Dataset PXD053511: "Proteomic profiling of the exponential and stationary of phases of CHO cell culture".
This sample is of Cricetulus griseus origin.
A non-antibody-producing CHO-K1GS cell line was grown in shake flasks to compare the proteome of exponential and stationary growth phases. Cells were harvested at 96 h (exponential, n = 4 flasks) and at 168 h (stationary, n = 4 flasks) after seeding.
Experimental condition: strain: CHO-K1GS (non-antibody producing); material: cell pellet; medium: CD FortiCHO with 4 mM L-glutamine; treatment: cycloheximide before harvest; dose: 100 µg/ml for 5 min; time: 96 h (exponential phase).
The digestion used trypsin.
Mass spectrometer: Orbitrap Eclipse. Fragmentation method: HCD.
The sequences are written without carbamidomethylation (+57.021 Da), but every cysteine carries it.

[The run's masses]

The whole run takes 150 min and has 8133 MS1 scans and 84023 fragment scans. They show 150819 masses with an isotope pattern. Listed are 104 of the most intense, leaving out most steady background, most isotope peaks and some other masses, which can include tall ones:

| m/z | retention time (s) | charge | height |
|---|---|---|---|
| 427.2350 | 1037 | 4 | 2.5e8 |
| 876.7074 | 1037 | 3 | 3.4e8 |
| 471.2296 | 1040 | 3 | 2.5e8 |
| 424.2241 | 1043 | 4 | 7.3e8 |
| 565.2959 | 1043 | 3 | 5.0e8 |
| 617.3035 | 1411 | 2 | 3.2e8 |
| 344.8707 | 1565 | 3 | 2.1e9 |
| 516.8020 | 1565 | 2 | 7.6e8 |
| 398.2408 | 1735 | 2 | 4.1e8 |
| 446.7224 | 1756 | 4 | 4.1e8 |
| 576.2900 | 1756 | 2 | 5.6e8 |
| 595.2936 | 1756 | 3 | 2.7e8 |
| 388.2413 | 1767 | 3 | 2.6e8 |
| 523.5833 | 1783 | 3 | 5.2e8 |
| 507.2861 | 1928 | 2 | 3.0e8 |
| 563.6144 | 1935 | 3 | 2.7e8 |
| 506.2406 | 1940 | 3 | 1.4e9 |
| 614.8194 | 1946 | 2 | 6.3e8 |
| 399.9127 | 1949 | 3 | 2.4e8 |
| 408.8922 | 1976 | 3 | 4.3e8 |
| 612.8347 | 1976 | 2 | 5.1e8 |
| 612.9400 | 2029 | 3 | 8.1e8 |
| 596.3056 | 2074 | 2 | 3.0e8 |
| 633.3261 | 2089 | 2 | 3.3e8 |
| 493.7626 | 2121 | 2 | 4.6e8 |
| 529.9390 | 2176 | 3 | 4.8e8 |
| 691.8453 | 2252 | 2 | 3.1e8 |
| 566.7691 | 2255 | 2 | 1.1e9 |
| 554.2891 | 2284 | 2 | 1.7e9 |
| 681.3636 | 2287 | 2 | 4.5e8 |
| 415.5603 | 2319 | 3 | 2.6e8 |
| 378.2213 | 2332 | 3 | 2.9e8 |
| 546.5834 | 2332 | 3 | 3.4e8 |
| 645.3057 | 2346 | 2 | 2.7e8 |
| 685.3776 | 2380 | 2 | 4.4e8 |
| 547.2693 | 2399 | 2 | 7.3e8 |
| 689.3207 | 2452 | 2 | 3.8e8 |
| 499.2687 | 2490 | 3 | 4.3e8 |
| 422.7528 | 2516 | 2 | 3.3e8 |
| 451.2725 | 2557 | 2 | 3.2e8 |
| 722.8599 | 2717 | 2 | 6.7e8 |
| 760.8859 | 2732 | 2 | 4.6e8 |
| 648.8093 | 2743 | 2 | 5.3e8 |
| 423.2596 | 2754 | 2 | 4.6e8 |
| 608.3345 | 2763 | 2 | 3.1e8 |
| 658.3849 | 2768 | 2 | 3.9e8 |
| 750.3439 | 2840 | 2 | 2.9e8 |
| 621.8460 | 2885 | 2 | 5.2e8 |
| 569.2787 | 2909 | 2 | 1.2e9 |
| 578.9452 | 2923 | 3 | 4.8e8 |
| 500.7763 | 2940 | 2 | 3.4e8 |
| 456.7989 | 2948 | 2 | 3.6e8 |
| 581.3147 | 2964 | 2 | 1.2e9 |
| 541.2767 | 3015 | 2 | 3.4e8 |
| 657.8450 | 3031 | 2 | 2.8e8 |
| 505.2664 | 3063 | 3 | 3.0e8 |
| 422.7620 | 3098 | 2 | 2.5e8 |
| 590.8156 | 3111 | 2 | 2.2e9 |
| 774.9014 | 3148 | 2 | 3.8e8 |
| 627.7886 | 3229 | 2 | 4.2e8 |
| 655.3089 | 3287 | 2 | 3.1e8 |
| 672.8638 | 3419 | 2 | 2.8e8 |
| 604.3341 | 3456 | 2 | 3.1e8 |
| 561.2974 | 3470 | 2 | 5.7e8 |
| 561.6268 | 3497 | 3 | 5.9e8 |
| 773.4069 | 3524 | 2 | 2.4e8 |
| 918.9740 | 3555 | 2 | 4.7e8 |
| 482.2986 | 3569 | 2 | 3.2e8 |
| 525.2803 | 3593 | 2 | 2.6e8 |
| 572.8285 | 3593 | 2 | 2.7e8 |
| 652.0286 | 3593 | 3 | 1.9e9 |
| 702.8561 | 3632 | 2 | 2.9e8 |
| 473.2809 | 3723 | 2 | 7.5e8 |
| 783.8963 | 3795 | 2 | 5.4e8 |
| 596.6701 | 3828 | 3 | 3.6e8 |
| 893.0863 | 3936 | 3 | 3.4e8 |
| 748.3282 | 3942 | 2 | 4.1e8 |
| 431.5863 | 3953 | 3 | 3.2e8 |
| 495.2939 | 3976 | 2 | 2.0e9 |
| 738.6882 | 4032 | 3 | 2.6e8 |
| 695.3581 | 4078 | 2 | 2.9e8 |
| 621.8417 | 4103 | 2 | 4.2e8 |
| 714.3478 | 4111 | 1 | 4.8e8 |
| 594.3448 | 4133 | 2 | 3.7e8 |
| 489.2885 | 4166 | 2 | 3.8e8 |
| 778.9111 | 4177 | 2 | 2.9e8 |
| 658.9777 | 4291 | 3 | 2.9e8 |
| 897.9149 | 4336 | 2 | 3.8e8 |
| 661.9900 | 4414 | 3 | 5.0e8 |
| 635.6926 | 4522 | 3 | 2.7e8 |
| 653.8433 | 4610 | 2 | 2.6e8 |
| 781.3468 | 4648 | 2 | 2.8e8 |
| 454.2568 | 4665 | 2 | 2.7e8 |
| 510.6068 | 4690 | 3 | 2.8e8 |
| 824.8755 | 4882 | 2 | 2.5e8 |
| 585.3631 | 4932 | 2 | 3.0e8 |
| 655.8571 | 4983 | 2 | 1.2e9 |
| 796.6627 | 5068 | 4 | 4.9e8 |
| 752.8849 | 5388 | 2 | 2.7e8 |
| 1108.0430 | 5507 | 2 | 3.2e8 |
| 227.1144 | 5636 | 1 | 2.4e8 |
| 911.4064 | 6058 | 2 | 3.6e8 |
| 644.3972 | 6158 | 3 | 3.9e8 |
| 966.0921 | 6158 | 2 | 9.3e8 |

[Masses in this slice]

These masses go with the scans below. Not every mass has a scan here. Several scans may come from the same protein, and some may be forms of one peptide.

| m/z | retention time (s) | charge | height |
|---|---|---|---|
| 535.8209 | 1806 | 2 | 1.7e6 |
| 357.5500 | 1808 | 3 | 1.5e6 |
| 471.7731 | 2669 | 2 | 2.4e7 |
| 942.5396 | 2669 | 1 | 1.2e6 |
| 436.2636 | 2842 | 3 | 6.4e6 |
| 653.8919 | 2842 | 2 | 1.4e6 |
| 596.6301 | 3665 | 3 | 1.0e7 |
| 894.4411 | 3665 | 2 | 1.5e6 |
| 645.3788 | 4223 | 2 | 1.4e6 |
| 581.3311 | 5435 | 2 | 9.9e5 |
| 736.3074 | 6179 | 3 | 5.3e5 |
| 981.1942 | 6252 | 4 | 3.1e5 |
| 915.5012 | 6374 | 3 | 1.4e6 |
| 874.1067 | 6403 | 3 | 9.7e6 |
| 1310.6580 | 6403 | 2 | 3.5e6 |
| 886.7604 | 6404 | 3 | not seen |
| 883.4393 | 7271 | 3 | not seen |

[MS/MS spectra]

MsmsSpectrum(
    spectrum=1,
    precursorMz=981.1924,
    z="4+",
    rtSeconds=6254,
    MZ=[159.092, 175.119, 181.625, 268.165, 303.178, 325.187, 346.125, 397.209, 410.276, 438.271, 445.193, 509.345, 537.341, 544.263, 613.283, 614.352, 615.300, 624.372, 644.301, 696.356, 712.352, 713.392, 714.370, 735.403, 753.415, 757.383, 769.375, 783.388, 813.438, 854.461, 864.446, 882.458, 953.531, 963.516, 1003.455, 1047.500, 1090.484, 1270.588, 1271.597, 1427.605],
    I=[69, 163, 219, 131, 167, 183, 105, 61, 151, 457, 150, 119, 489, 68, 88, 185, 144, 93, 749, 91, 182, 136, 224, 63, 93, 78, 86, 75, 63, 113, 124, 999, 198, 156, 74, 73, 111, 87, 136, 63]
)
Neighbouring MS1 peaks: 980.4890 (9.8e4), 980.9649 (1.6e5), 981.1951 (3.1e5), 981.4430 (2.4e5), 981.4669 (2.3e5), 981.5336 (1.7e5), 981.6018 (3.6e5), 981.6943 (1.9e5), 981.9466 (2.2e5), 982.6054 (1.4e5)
Best candidate: AFEETQIDIPGGGSHGGSSMSLWEVMQSDMIPEDQR, 0.60; else something else, 0.40
Protein: Plectin (LOC113834516, A0A8C2MMF7), if the peptide is right
Peak annotations:
644.301 y5
325.187 internal-IPGG
303.178 y2
175.119 y1
268.165 internal-IPG
1090.484 y9
757.383 y6
1003.455 y8
1047.500 b9
159.092 Imm-W

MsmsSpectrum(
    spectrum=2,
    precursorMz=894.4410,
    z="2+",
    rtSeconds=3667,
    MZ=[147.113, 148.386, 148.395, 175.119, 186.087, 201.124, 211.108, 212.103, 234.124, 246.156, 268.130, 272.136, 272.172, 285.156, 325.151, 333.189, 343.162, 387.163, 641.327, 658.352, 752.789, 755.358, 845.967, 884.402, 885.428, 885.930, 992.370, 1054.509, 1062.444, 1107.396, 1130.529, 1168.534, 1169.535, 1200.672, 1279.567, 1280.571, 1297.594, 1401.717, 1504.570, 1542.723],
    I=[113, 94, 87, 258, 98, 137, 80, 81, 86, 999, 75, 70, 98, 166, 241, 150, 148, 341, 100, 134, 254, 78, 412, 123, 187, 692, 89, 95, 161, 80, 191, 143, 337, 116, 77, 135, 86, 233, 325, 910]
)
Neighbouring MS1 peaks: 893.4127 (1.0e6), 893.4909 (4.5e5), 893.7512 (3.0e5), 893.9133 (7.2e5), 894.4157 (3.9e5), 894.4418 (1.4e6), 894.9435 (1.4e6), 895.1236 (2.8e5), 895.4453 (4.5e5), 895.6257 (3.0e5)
Best candidate: RDDNSGQMLLPLSDAR, 0.90
Protein: Plectin (LOC113834516, A0A8C2MMF7)
Peak annotations:
246.156 y2
1542.723 b14
885.930 precursor-NH3++
387.163 b3
175.119 y1
1401.717 y13
1130.529 b10
885.428 precursor-H2O++
201.124 internal-LS
658.352 y6
641.327 y6-NH3
186.087 internal-GQ
272.136 b2

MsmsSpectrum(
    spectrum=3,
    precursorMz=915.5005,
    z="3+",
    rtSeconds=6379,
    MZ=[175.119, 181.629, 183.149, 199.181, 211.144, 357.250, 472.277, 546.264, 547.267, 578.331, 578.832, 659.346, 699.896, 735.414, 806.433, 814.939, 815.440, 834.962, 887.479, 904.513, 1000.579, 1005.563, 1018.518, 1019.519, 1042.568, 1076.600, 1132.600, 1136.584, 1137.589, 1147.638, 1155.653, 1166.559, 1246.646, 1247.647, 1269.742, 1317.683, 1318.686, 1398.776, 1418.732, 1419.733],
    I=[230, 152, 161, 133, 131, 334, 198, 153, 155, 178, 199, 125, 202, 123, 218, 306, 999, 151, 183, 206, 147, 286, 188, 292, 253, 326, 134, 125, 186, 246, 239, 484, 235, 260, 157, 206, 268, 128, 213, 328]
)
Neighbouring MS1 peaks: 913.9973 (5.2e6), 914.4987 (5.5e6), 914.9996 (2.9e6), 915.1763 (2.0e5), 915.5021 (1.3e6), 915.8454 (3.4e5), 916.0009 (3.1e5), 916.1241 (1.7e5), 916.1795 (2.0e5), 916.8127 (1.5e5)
Best candidate: no reliable match

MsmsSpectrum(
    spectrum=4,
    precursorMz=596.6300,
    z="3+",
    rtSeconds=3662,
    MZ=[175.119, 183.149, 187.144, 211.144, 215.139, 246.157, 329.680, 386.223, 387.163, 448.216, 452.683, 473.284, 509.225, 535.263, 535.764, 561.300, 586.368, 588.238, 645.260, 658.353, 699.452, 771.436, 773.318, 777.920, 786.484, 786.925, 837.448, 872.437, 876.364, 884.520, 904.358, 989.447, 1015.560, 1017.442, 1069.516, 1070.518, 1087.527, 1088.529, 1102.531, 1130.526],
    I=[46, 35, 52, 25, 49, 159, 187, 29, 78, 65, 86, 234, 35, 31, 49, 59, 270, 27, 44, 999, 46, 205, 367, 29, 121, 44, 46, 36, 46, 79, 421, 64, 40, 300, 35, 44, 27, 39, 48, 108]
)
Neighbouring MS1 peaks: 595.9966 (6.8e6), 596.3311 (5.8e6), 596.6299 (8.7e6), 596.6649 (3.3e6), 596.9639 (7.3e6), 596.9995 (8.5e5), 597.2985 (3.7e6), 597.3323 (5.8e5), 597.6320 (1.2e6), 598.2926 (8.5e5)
The same neutral mass as scan 2, at another charge and at about the same time. Recurring here: that scan's b3, b10, y1, y2 and y6.
Best candidate: RDDNSGQMLLPLSDAR, 0.99
Protein: Plectin (LOC113834516, A0A8C2MMF7)
Peak annotations:
658.353 y6
904.358 b8
773.318 b7
1017.442 b9
771.436 y7
329.680 y6++
246.157 y2
1130.526 b10
452.683 b8++
884.520 y8
387.163 b3
448.216 y4
989.447 a9
561.300 y5
1102.531 a10
175.119 y1
876.364 a8
645.260 b6
1015.560 y9
509.225 b9++
183.149 internal-LP-CO
386.223 y7++
588.238 b5
211.144 internal-LP

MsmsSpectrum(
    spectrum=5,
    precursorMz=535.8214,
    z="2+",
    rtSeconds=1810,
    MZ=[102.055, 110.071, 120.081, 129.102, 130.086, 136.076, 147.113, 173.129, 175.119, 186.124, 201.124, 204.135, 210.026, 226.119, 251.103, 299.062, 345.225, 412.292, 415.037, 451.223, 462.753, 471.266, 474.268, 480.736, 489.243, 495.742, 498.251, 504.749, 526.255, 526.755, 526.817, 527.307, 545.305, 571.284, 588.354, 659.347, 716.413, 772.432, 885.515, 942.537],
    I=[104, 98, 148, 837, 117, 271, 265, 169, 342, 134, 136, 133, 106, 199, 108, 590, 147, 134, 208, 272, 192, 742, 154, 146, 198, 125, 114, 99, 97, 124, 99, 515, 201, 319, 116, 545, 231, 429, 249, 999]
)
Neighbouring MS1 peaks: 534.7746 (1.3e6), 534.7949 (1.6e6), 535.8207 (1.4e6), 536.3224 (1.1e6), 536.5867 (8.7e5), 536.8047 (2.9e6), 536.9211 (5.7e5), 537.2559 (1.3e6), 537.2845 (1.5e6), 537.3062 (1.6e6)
Best candidate: KGLLNAEVAR, 0.99
Protein: Plectin (LOC113834516, A0A8C2MMF7)
Peak annotations:
942.537 y9
659.347 y6
527.307 precursor-NH3++
772.432 y7
175.119 y1
885.515 y8
545.305 y5
474.268 y4
345.225 y3
186.124 b2
412.292 b4
102.055 Imm-E
526.817 precursor-H2O++

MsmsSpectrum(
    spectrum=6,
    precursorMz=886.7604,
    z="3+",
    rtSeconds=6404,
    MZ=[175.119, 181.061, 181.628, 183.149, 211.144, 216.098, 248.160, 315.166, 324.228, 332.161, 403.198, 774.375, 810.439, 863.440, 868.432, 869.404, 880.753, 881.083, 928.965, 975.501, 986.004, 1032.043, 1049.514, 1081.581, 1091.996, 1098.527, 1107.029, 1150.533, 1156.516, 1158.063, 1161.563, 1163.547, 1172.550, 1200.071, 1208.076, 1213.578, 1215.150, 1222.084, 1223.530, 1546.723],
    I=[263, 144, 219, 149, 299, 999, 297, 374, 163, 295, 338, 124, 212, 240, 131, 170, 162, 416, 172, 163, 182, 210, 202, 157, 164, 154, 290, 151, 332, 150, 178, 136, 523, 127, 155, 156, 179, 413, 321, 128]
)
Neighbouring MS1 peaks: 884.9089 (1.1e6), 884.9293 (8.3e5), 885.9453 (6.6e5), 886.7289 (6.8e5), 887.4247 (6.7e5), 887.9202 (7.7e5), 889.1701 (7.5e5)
Best candidate: unidentified

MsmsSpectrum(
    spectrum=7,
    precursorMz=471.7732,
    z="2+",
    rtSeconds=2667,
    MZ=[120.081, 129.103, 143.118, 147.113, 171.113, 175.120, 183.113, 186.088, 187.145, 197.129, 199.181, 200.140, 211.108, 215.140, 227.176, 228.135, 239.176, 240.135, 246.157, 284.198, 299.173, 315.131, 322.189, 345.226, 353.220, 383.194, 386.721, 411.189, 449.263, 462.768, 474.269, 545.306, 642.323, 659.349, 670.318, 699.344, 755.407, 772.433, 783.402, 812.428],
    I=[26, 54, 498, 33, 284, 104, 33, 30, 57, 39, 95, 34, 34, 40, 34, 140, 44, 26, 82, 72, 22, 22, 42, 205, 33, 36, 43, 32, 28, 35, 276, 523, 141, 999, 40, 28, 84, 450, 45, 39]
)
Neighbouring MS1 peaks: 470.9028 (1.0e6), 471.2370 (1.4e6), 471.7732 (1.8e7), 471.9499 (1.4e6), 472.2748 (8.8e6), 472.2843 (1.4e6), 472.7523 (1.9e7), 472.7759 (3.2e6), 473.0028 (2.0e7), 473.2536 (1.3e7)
Compared with scan 5, the neutral mass is about 128.10 Da lighter. Recurring here: scan 5's y1, y3, y4, y5, y6 and y7. Shifted by that mass: scan 5's b4 to 284.198 (b3 here).
Best candidate: GLLNAEVAR, 0.99
Protein: Plectin (LOC113834516, A0A8C2MMF7)
Peak annotations:
659.349 y6
545.306 y5
143.118 a2
772.433 y7
171.113 b2
474.269 y4
345.226 y3
642.323 y6-NH3
228.135 internal-LN
175.120 y1
199.181 internal-LL-CO
755.407 y7-NH3
246.157 y2
284.198 b3
386.721 y7++
462.768 precursor-H2O++
227.176 internal-LL
200.140 internal-LN-CO
186.088 internal-NA
299.173 internal-LNA
315.131 internal-NAE

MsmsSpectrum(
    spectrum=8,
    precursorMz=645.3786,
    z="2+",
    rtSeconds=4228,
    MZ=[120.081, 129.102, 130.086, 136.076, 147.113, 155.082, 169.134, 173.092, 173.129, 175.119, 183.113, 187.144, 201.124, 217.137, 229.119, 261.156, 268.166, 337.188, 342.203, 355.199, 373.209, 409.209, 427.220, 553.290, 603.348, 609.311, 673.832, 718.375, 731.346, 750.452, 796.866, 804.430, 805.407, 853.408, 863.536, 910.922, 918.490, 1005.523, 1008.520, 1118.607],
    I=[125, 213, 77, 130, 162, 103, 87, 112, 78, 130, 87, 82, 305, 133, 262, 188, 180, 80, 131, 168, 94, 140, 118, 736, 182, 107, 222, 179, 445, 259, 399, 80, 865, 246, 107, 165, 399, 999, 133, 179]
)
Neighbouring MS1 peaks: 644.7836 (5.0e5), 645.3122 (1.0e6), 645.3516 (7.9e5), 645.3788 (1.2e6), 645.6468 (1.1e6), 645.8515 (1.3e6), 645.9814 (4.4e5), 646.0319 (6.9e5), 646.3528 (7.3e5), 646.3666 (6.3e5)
Best candidate: (pyro)-QTLTIYQALKK, 0.90
Protein: Plectin (LOC113834516, A0A8C2MMF7)
Peak annotations:
750.452 y6
129.102 y1-H2O
147.113 y1
409.209 b4-H2O
136.076 Imm-Y
427.220 b4
863.536 y7
130.086 y1-NH3
Probably co-isolated: ATISLSDSDLLR (2+, m/z 645.85): b2 173.092, y1 175.119, b4 373.209, y5 603.348, y6 718.375, y7 805.407, y8 918.490, y9 1005.523, y10 1118.607

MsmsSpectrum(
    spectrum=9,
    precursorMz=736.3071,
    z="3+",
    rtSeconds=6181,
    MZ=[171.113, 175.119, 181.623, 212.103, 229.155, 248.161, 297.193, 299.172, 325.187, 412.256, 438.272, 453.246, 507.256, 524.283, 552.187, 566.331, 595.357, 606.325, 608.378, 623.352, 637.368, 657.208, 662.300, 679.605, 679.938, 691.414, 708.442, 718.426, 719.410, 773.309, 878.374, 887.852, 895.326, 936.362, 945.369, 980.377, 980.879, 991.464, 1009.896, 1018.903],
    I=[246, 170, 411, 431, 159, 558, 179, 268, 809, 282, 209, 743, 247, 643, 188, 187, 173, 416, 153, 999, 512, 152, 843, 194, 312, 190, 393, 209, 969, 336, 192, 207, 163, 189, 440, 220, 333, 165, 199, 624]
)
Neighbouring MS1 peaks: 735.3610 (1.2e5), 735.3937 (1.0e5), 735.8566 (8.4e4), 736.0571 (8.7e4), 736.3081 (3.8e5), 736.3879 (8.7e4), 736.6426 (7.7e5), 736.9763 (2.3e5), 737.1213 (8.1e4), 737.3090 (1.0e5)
Best candidate: GLFDEEMNEILTDPSDDTK with a calcium ion in place of two protons (+37.947 Da); the site is not settled, 0.40; else something else, 0.60
Protein: Plectin (LOC113834516, A0A8C2MMF7), if the peptide is right
Peak annotations:
662.300 y6
1018.903 y17++
248.161 y2
945.369 y16++
679.938 y17+++ isotope
171.113 b2
887.852 y15++
1009.896 y17-H2O++
679.605 y17+++
878.374 y8
991.464 y9

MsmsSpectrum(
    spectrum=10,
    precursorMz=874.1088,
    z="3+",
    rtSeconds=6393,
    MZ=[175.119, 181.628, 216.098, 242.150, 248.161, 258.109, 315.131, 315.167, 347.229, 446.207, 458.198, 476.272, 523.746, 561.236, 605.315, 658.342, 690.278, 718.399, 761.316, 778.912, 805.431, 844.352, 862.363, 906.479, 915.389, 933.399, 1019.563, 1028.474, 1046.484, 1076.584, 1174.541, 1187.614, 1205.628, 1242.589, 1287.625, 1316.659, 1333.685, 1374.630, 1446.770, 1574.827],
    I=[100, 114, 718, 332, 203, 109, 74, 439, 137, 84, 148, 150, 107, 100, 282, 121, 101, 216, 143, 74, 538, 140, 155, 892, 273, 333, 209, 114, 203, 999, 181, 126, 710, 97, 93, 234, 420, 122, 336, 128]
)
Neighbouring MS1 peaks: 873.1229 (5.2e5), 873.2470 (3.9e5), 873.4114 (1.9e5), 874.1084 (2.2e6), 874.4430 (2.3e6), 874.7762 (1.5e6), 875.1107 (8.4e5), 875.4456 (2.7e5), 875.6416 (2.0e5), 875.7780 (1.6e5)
Best candidate: SQVMDEATALQLQEGLTSIEEVTK, 0.99
Protein: Plectin (LOC113834516, A0A8C2MMF7)
Peak annotations:
1076.584 y10
906.479 y8
216.098 b2
1205.628 y11
805.431 y7
315.167 b3
1333.685 y12
1446.770 y13
933.399 b9
242.150 internal-LQ
605.315 y5
915.389 b9-H2O
1316.659 y12-NH3
718.399 y6
1019.563 y9
248.161 y2
1046.484 b10
1174.541 b11
862.363 b8
476.272 y4
761.316 b7
844.352 b8-H2O
347.229 y3
1574.827 y14
1187.614 y11-H2O
658.342 y12-H2O++
1028.474 b10-H2O
258.109 internal-QE
690.278 b6
561.236 b5
1287.625 b12
446.207 b4
778.912 y14-H2O++
315.131 internal-QEG

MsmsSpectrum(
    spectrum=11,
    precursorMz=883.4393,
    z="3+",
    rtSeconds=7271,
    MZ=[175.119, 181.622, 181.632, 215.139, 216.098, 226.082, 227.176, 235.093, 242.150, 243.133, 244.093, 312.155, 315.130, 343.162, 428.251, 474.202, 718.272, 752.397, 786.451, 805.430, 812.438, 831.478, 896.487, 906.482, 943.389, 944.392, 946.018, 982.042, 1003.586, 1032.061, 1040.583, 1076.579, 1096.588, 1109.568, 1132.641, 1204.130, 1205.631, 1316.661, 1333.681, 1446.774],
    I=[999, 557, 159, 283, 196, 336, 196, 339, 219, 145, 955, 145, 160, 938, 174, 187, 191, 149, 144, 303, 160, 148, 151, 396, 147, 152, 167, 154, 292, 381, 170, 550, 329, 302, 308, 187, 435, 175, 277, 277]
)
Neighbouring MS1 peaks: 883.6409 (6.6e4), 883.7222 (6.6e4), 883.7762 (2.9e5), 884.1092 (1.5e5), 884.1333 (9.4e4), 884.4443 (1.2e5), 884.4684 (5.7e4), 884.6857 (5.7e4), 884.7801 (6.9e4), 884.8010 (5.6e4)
Best candidate: (fo)-SQVMDEATALQLQEGLTSIEEVTK, 0.35; else something else, 0.65
Protein: Plectin (LOC113834516, A0A8C2MMF7), if the peptide is right
Peak annotations:
244.093 b2
343.162 b3
1076.579 y10
1205.631 y11
906.482 y8
226.082 b2-H2O
805.430 y7
215.139 internal-LT
1333.681 y12
1446.774 y13
242.150 internal-LQ
216.098 a2
718.272 b6
474.202 b4
1316.661 y12-NH3
315.130 internal-QEG
944.392 b9-H2O isotope
943.389 b9-H2O
243.133 internal-IE

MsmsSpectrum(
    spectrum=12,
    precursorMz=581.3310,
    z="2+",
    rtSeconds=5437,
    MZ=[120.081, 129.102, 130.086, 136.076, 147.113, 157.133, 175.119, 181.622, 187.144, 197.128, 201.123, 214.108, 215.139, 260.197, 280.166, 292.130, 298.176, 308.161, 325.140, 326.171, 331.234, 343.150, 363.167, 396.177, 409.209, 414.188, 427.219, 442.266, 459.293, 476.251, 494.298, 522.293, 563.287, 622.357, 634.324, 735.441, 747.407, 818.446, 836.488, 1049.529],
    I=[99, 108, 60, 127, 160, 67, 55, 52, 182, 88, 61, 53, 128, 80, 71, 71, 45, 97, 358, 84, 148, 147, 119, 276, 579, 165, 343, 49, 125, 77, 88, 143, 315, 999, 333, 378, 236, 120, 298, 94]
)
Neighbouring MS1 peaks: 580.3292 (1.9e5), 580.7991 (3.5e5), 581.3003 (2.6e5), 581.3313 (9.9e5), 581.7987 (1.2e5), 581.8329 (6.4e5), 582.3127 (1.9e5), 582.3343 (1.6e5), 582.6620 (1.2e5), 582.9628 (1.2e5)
Relative to scan 8, this peptide measures about 128.10 Da lighter. Recurring here: that scan's b4 and y1. Shifted by that mass: scan 8's y6 to 622.357 (y5 here), y7 to 735.441 (y6 here).
Best candidate: (pyro)-QTLTIYQALK, 0.99
Protein: Plectin (LOC113834516, A0A8C2MMF7)
Peak annotations:
622.357 y5
409.209 b4-H2O
735.441 y6
427.219 b4
836.488 y7
187.144 internal-TL-CO
147.113 y1
331.234 y3
522.293 b5-H2O
215.139 internal-TL
136.076 Imm-Y
459.293 y4
363.167 internal-YQA
129.102 y1-H2O
308.161 b3-H2O
197.128 internal-TL-H2O
326.171 b3
260.197 y2
476.251 internal-IYQA
292.130 internal-YQ
130.086 y1-NH3
442.266 y4-NH3
298.176 a3

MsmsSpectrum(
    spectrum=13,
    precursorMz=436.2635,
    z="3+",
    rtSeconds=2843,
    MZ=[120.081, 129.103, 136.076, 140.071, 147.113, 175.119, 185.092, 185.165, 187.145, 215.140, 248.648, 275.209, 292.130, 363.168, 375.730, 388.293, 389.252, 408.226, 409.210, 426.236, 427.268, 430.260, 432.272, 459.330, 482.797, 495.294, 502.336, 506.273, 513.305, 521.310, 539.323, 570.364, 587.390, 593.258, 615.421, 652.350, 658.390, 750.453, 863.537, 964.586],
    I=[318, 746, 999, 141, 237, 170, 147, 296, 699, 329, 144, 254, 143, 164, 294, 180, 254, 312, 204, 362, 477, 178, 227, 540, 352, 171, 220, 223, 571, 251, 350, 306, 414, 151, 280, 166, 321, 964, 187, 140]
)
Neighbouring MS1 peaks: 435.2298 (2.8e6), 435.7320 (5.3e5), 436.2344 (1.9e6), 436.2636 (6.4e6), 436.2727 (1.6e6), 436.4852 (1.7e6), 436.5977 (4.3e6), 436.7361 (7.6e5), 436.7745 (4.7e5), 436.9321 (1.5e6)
Compared with scan 8, this peptide measures about 17.03 Da heavier. Shared peaks include scan 8's y1, y6 and y7.
Best candidate: QTLTIYQALKK, 0.99
Protein: Plectin (LOC113834516, A0A8C2MMF7)
Peak annotations:
136.076 Imm-Y
750.453 y6
129.103 y1-H2O
187.145 internal-TL-CO
459.330 y4
587.390 y5
426.236 b4-H2O
482.797 y8++
539.323 b5-H2O
215.140 internal-TL
570.364 y5-NH3
375.730 y6++
275.209 y2
147.113 y1
432.272 y7++
863.537 y7
388.293 y3
430.260 precursor-H2O+++
363.168 internal-YQA
292.130 internal-YQ
964.586 y8

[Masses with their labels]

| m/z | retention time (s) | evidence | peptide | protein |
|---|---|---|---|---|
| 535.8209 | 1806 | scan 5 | KGLLNAEVAR | Plectin (A0A8C2MMF7) |
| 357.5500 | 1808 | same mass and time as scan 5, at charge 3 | KGLLNAEVAR | Plectin (A0A8C2MMF7) |
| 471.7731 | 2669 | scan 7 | GLLNAEVAR | Plectin (A0A8C2MMF7) |
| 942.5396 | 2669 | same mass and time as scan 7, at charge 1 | GLLNAEVAR | Plectin (A0A8C2MMF7) |
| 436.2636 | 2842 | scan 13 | QTLTIYQALKK | Plectin (A0A8C2MMF7) |
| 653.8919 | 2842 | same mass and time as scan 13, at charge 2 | QTLTIYQALKK | Plectin (A0A8C2MMF7) |
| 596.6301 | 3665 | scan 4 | RDDNSGQMLLPLSDAR | Plectin (A0A8C2MMF7) |
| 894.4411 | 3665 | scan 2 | RDDNSGQMLLPLSDAR | Plectin (A0A8C2MMF7) |
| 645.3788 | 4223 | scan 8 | (pyro)-QTLTIYQALKK | Plectin (A0A8C2MMF7) |
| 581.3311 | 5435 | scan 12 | (pyro)-QTLTIYQALK | Plectin (A0A8C2MMF7) |
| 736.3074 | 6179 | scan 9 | GLFDEEMNEILTDPSDDTK with a calcium ion in place of two protons (+37.947 Da) (unlocalised) (only a guess) | Plectin (A0A8C2MMF7), if the peptide is right |
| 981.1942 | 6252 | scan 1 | AFEETQIDIPGGGSHGGSSMSLWEVMQSDMIPEDQR (uncertain) | Plectin (A0A8C2MMF7), if the peptide is right |
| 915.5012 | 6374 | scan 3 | unlabelled | - |
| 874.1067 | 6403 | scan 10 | SQVMDEATALQLQEGLTSIEEVTK | Plectin (A0A8C2MMF7) |
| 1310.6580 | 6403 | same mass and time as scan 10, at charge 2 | SQVMDEATALQLQEGLTSIEEVTK | Plectin (A0A8C2MMF7) |
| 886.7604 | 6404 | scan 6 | unlabelled | - |
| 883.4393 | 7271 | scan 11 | (fo)-SQVMDEATALQLQEGLTSIEEVTK (only a guess) | Plectin (A0A8C2MMF7), if the peptide is right |

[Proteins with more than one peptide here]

- Scans 2, 4, 5, 7, 8, 10, 12 and 13: 6 peptides of Plectin (LOC113834516, A0A8C2MMF7). These scans cover residues 3847-3866, 4011-4026 and 4045-4068 of its 4692 residues. Scans 1, 9 and 11 may belong here too.